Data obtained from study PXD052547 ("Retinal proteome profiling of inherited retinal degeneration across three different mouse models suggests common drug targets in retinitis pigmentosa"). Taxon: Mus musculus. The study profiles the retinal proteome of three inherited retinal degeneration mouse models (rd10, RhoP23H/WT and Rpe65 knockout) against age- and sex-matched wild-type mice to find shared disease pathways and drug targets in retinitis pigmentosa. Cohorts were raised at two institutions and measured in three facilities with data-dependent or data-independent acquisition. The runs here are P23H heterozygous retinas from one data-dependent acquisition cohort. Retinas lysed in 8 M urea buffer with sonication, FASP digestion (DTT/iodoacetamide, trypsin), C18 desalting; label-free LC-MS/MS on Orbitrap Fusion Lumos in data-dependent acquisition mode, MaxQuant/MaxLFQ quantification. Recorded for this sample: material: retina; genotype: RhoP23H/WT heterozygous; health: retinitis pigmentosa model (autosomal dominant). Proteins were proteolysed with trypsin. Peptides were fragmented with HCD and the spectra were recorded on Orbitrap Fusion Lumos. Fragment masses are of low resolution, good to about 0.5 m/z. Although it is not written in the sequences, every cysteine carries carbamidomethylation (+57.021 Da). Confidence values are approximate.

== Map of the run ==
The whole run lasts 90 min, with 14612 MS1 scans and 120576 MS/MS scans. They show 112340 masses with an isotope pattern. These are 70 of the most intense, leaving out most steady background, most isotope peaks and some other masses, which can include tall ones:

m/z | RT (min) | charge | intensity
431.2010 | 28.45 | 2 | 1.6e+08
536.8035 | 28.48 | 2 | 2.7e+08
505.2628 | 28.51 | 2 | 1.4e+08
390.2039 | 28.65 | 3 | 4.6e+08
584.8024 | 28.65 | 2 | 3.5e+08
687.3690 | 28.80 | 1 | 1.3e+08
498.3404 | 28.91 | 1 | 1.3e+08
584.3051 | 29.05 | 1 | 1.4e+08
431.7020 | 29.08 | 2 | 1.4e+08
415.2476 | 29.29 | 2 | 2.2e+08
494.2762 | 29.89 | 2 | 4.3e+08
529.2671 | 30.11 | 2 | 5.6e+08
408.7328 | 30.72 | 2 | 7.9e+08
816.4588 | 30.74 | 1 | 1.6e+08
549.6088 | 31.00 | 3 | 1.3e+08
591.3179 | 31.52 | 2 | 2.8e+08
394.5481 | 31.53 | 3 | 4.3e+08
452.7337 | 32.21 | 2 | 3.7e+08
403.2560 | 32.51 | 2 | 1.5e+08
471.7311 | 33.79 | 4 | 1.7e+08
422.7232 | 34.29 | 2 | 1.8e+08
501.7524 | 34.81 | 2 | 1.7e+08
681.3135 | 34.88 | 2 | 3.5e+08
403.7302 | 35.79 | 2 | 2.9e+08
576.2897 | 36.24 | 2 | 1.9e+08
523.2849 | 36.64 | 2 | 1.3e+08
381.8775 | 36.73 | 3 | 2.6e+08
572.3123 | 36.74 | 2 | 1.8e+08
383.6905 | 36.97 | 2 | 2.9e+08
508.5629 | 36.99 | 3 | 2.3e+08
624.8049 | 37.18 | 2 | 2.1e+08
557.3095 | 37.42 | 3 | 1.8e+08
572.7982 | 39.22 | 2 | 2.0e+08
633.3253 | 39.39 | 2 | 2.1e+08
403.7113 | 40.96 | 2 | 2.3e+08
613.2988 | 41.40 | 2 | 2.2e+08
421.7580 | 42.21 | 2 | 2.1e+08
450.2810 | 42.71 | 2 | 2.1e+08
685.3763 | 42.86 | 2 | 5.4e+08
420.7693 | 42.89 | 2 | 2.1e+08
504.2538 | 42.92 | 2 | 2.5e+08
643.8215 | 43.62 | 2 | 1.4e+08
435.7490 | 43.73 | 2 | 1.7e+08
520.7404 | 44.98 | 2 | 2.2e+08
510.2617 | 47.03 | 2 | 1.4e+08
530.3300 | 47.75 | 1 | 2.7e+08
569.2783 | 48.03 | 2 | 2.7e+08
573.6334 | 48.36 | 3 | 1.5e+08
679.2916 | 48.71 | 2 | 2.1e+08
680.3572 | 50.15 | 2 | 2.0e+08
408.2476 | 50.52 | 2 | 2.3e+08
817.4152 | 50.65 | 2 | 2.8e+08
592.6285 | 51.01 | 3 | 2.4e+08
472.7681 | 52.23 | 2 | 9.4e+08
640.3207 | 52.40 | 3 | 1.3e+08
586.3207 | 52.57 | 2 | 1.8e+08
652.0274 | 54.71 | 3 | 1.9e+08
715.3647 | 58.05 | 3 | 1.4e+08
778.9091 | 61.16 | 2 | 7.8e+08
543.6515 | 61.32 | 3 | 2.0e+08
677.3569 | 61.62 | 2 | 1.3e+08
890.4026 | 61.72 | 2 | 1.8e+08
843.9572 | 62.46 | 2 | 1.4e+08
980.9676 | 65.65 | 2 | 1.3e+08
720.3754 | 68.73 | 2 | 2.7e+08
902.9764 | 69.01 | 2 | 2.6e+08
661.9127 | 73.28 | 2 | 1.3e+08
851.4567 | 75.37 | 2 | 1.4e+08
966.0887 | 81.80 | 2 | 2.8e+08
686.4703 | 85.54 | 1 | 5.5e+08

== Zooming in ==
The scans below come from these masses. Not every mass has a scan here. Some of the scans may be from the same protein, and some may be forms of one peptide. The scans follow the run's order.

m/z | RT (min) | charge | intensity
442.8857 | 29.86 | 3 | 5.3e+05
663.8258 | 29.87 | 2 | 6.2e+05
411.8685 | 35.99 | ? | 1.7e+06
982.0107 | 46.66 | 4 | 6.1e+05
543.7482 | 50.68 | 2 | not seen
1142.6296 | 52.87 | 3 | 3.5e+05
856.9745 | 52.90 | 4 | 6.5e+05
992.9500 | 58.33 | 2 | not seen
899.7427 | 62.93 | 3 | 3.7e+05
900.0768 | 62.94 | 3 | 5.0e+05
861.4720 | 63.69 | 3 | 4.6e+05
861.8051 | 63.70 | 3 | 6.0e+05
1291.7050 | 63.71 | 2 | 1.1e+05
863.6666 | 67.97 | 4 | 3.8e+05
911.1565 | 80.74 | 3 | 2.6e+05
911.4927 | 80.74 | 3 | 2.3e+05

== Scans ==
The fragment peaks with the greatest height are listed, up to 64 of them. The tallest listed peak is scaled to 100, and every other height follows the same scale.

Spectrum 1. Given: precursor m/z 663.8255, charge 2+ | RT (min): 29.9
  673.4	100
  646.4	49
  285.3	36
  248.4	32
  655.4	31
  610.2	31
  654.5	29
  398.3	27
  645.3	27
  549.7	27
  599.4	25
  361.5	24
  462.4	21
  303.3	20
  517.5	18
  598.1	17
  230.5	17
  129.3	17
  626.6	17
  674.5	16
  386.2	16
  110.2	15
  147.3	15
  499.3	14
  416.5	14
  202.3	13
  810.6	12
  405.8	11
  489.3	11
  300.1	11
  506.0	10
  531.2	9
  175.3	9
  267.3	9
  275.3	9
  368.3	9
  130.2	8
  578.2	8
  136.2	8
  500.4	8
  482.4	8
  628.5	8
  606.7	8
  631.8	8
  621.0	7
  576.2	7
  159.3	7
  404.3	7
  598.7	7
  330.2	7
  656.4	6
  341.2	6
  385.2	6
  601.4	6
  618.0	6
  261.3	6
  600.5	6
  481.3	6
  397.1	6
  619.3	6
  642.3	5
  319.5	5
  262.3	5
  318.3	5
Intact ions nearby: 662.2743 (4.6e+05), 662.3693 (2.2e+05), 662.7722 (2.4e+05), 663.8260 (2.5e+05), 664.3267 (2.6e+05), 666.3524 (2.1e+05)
Interpreted peaks: 175.3 (y1), 361.5 (y3), 673.4 (y6), 810.6 (y7), 506.0 (y9(2+)), 549.7 (y10(2+)), 606.7 (y11(2+)), 230.5 (b2), 404.3 (b4), 517.5 (b5), 654.5 (b6), 202.3 (a2), 489.3 (y4 or a5), 110.2 (imm. H), 674.5 (y6 iso1)
Proposed peptide: DNSSLHPSQVSR
Reliability: 0.99
Protein: Anoctamin-2 (Ano2, Q8CFW1)

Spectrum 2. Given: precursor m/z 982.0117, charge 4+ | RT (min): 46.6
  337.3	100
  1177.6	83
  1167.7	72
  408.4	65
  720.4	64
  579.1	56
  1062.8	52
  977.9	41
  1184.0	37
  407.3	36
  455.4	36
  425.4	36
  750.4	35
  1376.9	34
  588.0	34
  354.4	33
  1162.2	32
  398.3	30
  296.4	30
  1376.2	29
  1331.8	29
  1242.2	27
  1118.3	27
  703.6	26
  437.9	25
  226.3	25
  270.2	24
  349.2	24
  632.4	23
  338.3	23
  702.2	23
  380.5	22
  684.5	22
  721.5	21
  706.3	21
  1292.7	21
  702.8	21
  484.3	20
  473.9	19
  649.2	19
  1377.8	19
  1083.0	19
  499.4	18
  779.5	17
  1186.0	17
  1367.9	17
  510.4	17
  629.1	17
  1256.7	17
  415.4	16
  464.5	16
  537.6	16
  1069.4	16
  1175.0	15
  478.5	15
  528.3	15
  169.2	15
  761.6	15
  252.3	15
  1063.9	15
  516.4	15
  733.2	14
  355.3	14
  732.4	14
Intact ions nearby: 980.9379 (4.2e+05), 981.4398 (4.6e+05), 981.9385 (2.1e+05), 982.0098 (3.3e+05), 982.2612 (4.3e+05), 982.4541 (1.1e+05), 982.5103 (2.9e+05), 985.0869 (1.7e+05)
Interpreted peaks: 510.4 (y4), 1256.7 (y10), 629.1 (y10(2+)), 1177.6 (y21(2+)), 1376.2 (y25(2+)), 1167.7 (y32(3+)), 226.3 (b2), 354.4 (b3), 425.4 (b4), 720.4 (b7), 537.6 (b10(2+)), 1118.3 (y20-H2O(2+)), 337.3 (b3-NH3), 407.3 (b4-H2O), 408.4 (b4-NH3), 977.9 (precursor-H2O(4+)), 721.5 (b7 iso1)
Proposed peptide: QPQAPPTPQQTPATQTQGLPTQAQ[Deamidated]ATPQHQQQHLLK
Reliability: 0.55
Next best: QPQAPPTPQQTPATQTQGLPTQ[Deamidated]AQATPQHQQQHLLK (0.10); QPQAPPTPQQTPATQTQGLPTQAQATPQHQQQHLLK isolated at M+1 (0.10); QPQAPPTPQQTPATQTQGLPTQAQATPQ[Deamidated]HQQQHLLK (0.05)
Protein: AP2-associated protein kinase 1 (Aak1, Q3UHJ0), if the peptide is right

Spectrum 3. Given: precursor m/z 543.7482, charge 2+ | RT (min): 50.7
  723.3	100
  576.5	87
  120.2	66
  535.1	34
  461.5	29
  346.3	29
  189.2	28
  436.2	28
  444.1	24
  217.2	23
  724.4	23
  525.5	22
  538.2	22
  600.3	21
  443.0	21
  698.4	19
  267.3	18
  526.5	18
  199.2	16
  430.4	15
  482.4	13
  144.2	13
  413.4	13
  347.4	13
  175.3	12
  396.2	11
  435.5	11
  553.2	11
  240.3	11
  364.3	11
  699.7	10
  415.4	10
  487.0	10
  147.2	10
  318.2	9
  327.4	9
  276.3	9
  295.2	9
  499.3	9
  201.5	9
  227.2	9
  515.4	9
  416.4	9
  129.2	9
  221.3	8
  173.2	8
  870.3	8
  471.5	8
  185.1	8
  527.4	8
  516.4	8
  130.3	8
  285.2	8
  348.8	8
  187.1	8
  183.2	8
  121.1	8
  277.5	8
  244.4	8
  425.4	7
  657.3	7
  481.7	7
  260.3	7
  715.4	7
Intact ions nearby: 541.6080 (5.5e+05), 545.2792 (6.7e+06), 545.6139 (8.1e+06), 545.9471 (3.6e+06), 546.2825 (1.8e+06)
Interpreted peaks: 175.3 (y1), 276.3 (y2), 461.5 (y4), 576.5 (y5), 723.3 (y6), 217.2 (b2), 364.3 (b3), 199.2 (b2-H2O), 346.3 (b3-H2O), 189.2 (a2), 535.1 (precursor-H2O(2+)), 120.2 (imm. F), 724.4 (y6 iso1)
Proposed peptide: DTFFDNATR
Reliability: 0.99
Protein: Anoctamin-2 (Ano2, Q8CFW1)

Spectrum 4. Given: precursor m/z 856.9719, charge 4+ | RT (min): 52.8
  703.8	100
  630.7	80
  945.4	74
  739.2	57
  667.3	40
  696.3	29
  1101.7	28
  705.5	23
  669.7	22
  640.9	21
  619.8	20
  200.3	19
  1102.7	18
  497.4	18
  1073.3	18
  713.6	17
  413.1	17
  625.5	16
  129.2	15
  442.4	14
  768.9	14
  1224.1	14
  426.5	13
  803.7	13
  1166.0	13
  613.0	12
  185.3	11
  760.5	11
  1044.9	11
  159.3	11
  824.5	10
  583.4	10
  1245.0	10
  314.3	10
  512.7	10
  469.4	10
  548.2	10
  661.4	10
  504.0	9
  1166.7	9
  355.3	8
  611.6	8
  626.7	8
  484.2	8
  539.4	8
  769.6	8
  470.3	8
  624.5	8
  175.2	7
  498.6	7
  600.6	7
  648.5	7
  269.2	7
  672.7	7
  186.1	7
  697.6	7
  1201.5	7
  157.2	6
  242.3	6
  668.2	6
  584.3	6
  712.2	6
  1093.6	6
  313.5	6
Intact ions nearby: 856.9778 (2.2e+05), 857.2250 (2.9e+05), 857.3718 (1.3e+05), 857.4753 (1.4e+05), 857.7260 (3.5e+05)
Interpreted peaks: 175.2 (y1), 619.8 (y11(2+)), 703.8 (y13(2+)), 739.2 (y14(2+)), 803.7 (y15(2+)), 945.4 (y18(2+)), 630.7 (y18(3+)), 1044.9 (y20(2+)), 1073.3 (y21(2+)), 1101.7 (y22(2+)), 1166.0 (y23(2+)), 1201.5 (y24(2+)), 1245.0 (y25(2+)), 242.3 (b2), 355.3 (b3), 426.5 (b4), 497.4 (b5), 625.5 (b6), 313.5 (b6(2+)), 824.5 (b8), 413.1 (b8(2+)), 640.9 (b13(2+)), 669.7 (b14(2+)), 768.9 (b16(2+)), 157.2 (y1-H2O), 600.6 (y5-H2O), 667.3 (y19-H2O(3+)), 469.4 (b9(2+) or a5), 498.6 (b5 iso1), 626.7 (b6 iso1)
Proposed peptide: KILAAQAQLSAQGGAQPSVEAPAPPRPTATQLTR
Reliability: 0.99
Protein: Mitochondrial glutamate carrier 1 (Slc25a22, Q9D6M3)

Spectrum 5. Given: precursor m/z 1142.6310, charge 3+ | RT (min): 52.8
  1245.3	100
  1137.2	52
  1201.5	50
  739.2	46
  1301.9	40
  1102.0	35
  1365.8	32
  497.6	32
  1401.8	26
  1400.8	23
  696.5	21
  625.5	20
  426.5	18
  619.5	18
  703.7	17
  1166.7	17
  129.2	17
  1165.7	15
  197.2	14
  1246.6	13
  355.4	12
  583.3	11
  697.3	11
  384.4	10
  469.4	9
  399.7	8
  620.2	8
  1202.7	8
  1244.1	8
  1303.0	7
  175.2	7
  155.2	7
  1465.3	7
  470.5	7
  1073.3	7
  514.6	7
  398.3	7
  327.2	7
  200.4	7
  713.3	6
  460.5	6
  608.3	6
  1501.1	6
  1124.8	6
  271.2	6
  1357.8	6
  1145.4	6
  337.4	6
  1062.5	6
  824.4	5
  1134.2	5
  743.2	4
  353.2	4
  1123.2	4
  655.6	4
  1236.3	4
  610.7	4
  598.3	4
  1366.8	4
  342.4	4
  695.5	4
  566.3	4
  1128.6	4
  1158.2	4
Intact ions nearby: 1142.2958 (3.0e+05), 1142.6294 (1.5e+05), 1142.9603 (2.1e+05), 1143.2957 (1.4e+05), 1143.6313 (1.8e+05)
Relative to scan 4, this peptide measures about 1.01 Da heavier. Shared peaks include scan 4's b4, b5, b6, b8, y1, y22(2+), y24(2+) and y25(2+).
Interpreted peaks: 175.2 (y1), 619.5 (y5), 655.6 (y12(2+)), 1102.0 (y22(2+)), 1201.5 (y24(2+)), 1245.3 (y25(2+)), 1301.9 (y26(2+)), 1365.8 (y27(2+)), 1465.3 (y29(2+)), 1501.1 (y30(2+)), 1062.5 (y32(3+)), 355.4 (b3), 426.5 (b4), 497.6 (b5), 625.5 (b6), 696.5 (b7), 824.4 (b8), 1124.8 (y10-NH3), 1236.3 (y25-H2O(2+)), 337.4 (b3-H2O), 1134.2 (b24-H2O(2+)), 327.2 (a3), 469.4 (b9(2+) or a5), 697.3 (b7 iso1)
Proposed peptide: KILAAQAQLSAQGGAQPSVEAPAPPRPTATQ[Deamidated]LTR
Reliability: 0.50
Next best: KILAAQAQLSAQGGAQPSVEAPAPPRPTATQLTR isolated at M+1 (0.10); KILAAQAQLSAQGGAQ[Deamidated]PSVEAPAPPRPTATQLTR (0.10); KILAAQAQLSAQ[Deamidated]GGAQPSVEAPAPPRPTATQLTR (0.05)
Protein: Mitochondrial glutamate carrier 1 (Slc25a22, Q9D6M3), if the peptide is right

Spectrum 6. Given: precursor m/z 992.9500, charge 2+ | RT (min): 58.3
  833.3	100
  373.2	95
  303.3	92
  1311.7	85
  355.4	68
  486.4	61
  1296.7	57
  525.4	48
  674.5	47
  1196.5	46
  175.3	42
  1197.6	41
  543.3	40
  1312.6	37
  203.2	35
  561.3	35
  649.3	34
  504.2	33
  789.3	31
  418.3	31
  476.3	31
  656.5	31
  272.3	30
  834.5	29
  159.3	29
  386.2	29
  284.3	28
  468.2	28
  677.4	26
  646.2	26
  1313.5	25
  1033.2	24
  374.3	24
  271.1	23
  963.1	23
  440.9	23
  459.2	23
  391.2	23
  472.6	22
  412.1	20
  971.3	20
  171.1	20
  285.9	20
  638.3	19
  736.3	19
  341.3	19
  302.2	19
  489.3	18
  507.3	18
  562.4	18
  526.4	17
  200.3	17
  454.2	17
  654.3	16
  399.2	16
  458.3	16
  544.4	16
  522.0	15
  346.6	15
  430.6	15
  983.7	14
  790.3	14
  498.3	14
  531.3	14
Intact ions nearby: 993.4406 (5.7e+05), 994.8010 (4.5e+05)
Interpreted peaks: 175.3 (y1), 303.3 (y3), 418.3 (y4), 489.3 (y5), 649.3 (y6), 736.3 (y7), 833.3 (y8), 1196.5 (y11), 1311.7 (y12), 203.2 (b2), 391.2 (b4), 504.2 (b5), 561.3 (b6), 674.5 (b7), 789.3 (b8), 272.3 (b3-H2O), 373.2 (b4-H2O), 486.4 (b5-H2O), 543.3 (b6-H2O), 476.3 (a5), 656.5 (y12(2+) or b7-H2O), 374.3 (b4-H2O iso1), 544.4 (b6-H2O iso1), 790.3 (b8 iso1), 1197.6 (y11 iso1), 1312.6 (y12 iso1)
Proposed peptide: AMSTLGIDYAEPSCADAGR
Reliability: 0.99
Protein: Guanine nucleotide-binding protein G(t) subunit alpha-2 (Gnat2, P50149)

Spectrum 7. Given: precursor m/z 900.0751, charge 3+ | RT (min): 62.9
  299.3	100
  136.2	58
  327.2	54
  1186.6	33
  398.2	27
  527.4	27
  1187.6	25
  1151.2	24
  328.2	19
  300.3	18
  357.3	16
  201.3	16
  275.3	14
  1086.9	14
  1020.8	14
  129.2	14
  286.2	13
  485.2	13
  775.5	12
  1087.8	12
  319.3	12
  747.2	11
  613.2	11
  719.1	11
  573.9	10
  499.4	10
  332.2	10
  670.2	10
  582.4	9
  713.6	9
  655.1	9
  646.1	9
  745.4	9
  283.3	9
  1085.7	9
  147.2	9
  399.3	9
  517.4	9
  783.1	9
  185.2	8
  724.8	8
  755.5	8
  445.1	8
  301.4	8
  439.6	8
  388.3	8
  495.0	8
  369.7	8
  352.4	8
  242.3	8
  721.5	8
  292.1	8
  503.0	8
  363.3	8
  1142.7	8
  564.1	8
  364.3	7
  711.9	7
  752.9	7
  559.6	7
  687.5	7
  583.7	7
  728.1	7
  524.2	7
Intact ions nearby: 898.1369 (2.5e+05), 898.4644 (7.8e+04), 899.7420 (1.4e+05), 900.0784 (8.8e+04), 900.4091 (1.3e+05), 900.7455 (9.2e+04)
Interpreted peaks: 147.2 (y1), 275.3 (y2), 388.3 (y3), 517.4 (y4), 775.5 (y6), 1020.8 (y18(2+)), 327.2 (b2), 398.2 (b3), 527.4 (b4), 299.3 (a2), 499.4 (y4-H2O or a4), 136.2 (imm. Y), 399.3 (b3 iso1)
Proposed peptide: YYAEMCASPGQSDTTFLEEELKK isolated at M+1
Reliability: 0.50
Next best: YYAEMCASPGQ[Deamidated]SDTTFLEEELKK (0.30)
A deamidated peptide is hard to tell from a heavier isotope of the unmodified one.
Protein: Glucose 1,6-bisphosphate synthase (Pgm2l1, Q8CAA7), if the peptide is right

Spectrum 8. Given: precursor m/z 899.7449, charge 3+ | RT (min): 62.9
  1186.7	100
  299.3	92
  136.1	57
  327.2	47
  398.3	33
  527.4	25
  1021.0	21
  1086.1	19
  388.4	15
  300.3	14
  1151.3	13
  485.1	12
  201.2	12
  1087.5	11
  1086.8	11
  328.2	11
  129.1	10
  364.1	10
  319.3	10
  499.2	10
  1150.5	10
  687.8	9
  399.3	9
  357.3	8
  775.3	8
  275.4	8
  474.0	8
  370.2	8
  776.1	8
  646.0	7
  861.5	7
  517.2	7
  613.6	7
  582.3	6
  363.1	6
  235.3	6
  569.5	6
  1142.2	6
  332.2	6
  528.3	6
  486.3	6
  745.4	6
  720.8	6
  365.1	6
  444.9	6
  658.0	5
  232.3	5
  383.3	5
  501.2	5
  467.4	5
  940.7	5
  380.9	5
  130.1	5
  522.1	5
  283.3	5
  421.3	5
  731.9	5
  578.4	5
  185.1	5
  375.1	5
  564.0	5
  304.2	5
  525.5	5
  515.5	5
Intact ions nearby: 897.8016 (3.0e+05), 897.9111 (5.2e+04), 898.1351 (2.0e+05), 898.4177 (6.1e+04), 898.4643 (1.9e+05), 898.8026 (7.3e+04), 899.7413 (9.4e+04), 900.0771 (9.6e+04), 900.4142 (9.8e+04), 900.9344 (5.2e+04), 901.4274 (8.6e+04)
Interpreted peaks: 275.4 (y2), 388.4 (y3), 444.9 (y7(2+)), 940.7 (y17(2+)), 1021.0 (y18(2+)), 1086.1 (y19(2+)), 1150.5 (y20(2+)), 327.2 (b2), 398.3 (b3), 527.4 (b4), 129.1 (y1-H2O), 299.3 (a2), 370.2 (a3), 136.1 (imm. Y), 399.3 (b3 iso1), 528.3 (b4 iso1)
Proposed peptide: YYAEMCASPGQSDTTFLEEELKK
Reliability: 0.99
Protein: Glucose 1,6-bisphosphate synthase (Pgm2l1, Q8CAA7)

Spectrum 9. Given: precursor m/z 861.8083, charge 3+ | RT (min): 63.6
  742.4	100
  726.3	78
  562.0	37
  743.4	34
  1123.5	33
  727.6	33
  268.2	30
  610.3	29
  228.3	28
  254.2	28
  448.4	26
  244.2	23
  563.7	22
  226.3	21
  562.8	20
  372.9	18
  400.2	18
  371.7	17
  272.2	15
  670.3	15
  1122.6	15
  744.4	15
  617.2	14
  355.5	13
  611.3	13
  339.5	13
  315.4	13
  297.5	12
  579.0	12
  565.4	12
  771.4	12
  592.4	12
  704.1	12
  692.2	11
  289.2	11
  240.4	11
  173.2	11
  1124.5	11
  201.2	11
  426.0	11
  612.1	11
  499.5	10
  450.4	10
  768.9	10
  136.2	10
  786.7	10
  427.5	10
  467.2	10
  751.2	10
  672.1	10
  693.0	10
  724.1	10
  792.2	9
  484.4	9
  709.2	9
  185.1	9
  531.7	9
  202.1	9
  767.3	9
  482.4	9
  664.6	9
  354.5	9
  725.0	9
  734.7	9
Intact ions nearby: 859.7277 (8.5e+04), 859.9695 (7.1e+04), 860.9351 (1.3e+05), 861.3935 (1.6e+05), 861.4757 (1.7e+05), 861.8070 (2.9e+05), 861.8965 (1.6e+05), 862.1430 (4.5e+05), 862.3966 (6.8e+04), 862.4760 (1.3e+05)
Interpreted peaks: 244.2 (y2), 742.4 (y7), 371.7 (y7(2+)), 1122.6 (y11), 562.0 (y11(2+)), 726.3 (y14(2+)), 272.2 (b3), 400.2 (b4), 610.3 (b6), 592.4 (b6-H2O), 611.3 (b6 iso1), 743.4 (y7 iso1)
Proposed peptide: ATVQPLPQAAGPSNQPGLLPSVSQPK isolated at M+1
Reliability: 0.85
Protein: AP2-associated protein kinase 1 (Aak1, Q3UHJ0)

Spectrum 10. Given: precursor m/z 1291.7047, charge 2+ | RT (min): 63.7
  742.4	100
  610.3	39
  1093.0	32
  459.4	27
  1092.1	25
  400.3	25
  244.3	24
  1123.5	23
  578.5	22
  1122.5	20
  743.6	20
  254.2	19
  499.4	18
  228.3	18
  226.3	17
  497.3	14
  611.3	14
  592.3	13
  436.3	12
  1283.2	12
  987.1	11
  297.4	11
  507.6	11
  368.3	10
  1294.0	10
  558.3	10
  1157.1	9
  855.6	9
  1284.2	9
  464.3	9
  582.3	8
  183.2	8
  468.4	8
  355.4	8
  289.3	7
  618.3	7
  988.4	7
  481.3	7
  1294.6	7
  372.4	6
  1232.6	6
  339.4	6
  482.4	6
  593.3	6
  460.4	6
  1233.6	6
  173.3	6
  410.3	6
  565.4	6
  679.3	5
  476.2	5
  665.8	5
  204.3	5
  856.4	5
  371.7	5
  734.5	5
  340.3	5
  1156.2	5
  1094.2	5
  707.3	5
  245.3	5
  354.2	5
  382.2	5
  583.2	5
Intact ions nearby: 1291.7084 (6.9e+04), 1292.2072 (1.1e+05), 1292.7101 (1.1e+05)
Interpreted peaks: 459.4 (y4), 558.3 (y5), 742.4 (y7), 855.6 (y8), 1122.5 (y11), 987.1 (y20(2+)), 1092.1 (y22(2+)), 1156.2 (y23(2+)), 400.3 (b4), 497.3 (b5), 610.3 (b6), 707.3 (b7), 354.2 (y3-H2O), 1232.6 (y12-H2O), 254.2 (b3-H2O), 382.2 (b4-H2O), 592.3 (b6-H2O), 582.3 (a6), 679.3 (a7), 244.3 (y2 or a3), 460.4 (y4 iso1), 611.3 (b6 iso1), 743.6 (y7 iso1), 856.4 (y8 iso1)
Proposed peptide: ATVQPLPQAAGPSNQPGLLPSVSQPK
Reliability: 0.99
Protein: AP2-associated protein kinase 1 (Aak1, Q3UHJ0)

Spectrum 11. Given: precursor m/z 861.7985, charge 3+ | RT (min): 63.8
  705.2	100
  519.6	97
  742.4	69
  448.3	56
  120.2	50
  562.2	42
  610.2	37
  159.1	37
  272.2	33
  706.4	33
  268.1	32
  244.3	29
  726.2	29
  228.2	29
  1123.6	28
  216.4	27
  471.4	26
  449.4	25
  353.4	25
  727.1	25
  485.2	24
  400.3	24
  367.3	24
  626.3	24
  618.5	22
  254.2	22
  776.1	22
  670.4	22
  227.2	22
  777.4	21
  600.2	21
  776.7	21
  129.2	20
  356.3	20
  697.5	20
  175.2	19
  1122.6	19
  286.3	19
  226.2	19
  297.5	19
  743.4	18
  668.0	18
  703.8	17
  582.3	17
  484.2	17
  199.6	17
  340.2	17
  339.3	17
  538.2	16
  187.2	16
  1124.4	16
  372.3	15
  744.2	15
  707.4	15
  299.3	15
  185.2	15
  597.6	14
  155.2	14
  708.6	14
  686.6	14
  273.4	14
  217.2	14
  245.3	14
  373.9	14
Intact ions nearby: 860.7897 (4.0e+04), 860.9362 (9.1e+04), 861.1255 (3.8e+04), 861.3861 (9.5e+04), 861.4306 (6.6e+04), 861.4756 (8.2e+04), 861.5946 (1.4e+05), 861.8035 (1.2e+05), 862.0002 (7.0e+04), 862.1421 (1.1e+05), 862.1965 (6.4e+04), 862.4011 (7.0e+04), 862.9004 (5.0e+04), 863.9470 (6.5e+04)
Interpreted peaks: 244.3 (y2), 372.3 (y3), 742.4 (y7), 1122.6 (y11), 562.2 (y11(2+)), 272.2 (b3), 400.3 (b4), 129.2 (y1-H2O), 226.2 (y2-H2O), 227.2 (y2-NH3), 155.2 (b2-H2O), 254.2 (b3-H2O), 610.2 (b13(2+) or b6), 743.4 (y7 iso1)
Proposed peptide: ATVQPLPQAAGPSNQ[Deamidated]PGLLPSVSQPK
Reliability: 0.25
Next best: ATVQPLPQAAGPSN[Deamidated]QPGLLPSVSQPK (0.25); ATVQPLPQ[Deamidated]AAGPSNQPGLLPSVSQPK (0.10); ATVQPLPQAAGPSNQPGLLPSVSQPK isolated at M+1 (0.10)
Protein: AP2-associated protein kinase 1 (Aak1, Q3UHJ0), if the peptide is right

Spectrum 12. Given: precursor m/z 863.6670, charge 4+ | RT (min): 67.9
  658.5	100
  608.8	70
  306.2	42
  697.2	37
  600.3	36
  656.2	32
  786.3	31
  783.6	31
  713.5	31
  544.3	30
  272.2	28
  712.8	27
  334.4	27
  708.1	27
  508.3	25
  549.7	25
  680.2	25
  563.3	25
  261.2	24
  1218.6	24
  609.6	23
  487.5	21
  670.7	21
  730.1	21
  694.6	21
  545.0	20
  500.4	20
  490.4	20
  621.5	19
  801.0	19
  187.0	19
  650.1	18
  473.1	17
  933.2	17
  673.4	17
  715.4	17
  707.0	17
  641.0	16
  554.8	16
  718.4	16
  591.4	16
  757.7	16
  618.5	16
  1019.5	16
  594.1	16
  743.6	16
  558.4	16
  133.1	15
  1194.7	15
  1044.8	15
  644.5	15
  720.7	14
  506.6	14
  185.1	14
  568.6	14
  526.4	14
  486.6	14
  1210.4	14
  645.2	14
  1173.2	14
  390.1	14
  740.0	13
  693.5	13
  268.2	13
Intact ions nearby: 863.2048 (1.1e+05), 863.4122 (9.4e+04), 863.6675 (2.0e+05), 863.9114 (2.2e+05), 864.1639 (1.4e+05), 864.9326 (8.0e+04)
Interpreted peaks: 272.2 (y2), 600.3 (y5), 786.3 (y6), 1194.7 (y10), 783.6 (y13(2+)), 594.1 (y15(3+)), 656.2 (y17(3+)), 1019.5 (y18(2+)), 712.8 (y19(3+)), 187.0 (b2), 715.4 (b6), 545.0 (b9(2+)), 658.5 (b11(2+)), 1173.2 (b21(2+)), 697.2 (b6-H2O), 740.0 (y12(2+) or y20-H2O(3+))
Proposed peptide: AN[Deamidated]EFHDVNCEVVAVSVDSHFSHLAWINTPR
Reliability: 0.55
Next best: ANEFHDVNCEVVAVSVDSHFSHLAWINTPR isolated at M+1 (0.40)
A deamidated peptide is hard to tell from a heavier isotope of the unmodified one.
Protein: Thioredoxin-dependent peroxide reductase, mitochondrial (Prdx3, P20108)

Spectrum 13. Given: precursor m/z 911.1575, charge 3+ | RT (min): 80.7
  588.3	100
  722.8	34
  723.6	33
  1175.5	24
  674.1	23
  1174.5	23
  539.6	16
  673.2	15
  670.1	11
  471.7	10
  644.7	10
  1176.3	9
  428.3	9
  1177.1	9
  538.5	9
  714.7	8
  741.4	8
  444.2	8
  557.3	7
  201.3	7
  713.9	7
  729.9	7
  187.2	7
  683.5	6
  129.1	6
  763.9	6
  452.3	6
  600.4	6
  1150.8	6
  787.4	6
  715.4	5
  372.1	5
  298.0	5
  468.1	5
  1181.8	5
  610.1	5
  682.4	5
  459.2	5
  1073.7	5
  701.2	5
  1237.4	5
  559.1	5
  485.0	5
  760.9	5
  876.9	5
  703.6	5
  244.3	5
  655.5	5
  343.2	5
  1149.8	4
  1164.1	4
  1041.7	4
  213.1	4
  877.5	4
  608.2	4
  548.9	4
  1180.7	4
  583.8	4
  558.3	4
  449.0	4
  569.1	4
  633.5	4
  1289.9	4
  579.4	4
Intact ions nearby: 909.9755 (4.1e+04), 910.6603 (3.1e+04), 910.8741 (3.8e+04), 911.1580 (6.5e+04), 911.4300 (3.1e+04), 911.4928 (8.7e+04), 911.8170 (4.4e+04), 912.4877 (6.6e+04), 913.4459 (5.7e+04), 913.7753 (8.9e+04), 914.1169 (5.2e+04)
Interpreted peaks: 539.6 (y9(2+)), 1174.5 (y10), 588.3 (y10(2+)), 644.7 (y11(2+)), 1180.7 (y20(2+)), 372.1 (b3), 600.4 (b5), 722.8 (b12(2+)), 428.3 (y4-H2O), 673.2 (y6 or b11(2+))
Proposed peptide: KDQVEYLVQQNVIPPFCNLLSVK
Reliability: 0.90
Protein: Importin subunit alpha-4 (Kpna3, O35344)

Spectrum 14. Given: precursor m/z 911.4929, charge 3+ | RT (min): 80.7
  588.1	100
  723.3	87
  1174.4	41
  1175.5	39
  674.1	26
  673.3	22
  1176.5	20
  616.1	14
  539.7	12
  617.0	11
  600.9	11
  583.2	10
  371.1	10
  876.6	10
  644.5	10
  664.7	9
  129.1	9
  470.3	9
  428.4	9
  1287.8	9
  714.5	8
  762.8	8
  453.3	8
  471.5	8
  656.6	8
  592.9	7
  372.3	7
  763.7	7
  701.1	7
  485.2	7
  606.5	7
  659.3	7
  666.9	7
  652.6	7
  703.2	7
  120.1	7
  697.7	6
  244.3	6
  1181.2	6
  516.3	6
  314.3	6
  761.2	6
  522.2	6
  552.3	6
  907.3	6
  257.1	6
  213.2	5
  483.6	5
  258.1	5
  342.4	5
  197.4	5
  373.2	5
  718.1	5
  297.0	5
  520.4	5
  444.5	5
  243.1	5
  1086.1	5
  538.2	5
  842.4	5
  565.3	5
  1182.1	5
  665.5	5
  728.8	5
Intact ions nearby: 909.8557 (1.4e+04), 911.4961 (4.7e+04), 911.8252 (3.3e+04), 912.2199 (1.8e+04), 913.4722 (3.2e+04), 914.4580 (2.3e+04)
Interpreted peaks: 539.7 (y9(2+)), 1174.4 (y10), 588.1 (y10(2+)), 1287.8 (y11), 644.5 (y11(2+)), 244.3 (b2), 723.3 (b12(2+)), 129.1 (y1-H2O), 428.4 (y4-H2O), 453.3 (b4-H2O), 664.7 (b11-H2O(2+)), 673.3 (y6 or b11(2+)), 876.6 (b7 or b15(2+)), 120.1 (imm. F)
Proposed peptide: KDQVEYLVQQNVIPPFCNLLSVK isolated at M+1
Reliability: 0.45
Next best: KDQVEYLVQQN[Deamidated]VIPPFCNLLSVK (0.20); KDQVEYLVQQNVIPPFCN[Deamidated]LLSVK (0.10); KDQVEYLVQQ[Deamidated]NVIPPFCNLLSVK (0.05)
Protein: Importin subunit alpha-4 (Kpna3, O35344)

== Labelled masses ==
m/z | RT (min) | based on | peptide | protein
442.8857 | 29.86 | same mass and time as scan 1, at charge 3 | DNSSLHPSQVSR | Ano2
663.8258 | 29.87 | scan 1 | DNSSLHPSQVSR | Ano2
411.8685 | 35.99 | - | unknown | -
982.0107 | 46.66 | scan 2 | QPQAPPTPQQTPATQTQGLPTQAQ[Deamidated]ATPQHQQQHLLK (uncertain) | Aak1, if the peptide is right
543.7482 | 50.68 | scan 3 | DTFFDNATR | Ano2
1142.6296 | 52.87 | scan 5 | KILAAQAQLSAQGGAQPSVEAPAPPRPTATQ[Deamidated]LTR (uncertain) | Slc25a22, if the peptide is right
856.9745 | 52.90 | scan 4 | KILAAQAQLSAQGGAQPSVEAPAPPRPTATQLTR | Slc25a22
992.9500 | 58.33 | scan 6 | AMSTLGIDYAEPSCADAGR | Gnat2
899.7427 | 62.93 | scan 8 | YYAEMCASPGQSDTTFLEEELKK | Pgm2l1
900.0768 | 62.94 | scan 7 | YYAEMCASPGQSDTTFLEEELKK isolated at M+1 (uncertain) | Pgm2l1, if the peptide is right
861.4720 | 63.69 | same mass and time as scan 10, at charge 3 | ATVQPLPQAAGPSNQPGLLPSVSQPK | Aak1
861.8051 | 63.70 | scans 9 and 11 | ATVQPLPQAAGPSNQPGLLPSVSQPK isolated at M+1 | Aak1
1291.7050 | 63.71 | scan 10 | ATVQPLPQAAGPSNQPGLLPSVSQPK | Aak1
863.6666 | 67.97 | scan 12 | AN[Deamidated]EFHDVNCEVVAVSVDSHFSHLAWINTPR (uncertain) | Prdx3
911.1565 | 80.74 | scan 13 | KDQVEYLVQQNVIPPFCNLLSVK | Kpna3
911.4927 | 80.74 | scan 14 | KDQVEYLVQQNVIPPFCNLLSVK isolated at M+1 (modification uncertain) | Kpna3

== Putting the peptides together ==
- Scans 1 and 3: 2 peptides of Anoctamin-2 (Ano2, Q8CFW1). These scans cover residues 50-61 and 269-277 of its 1002 residues.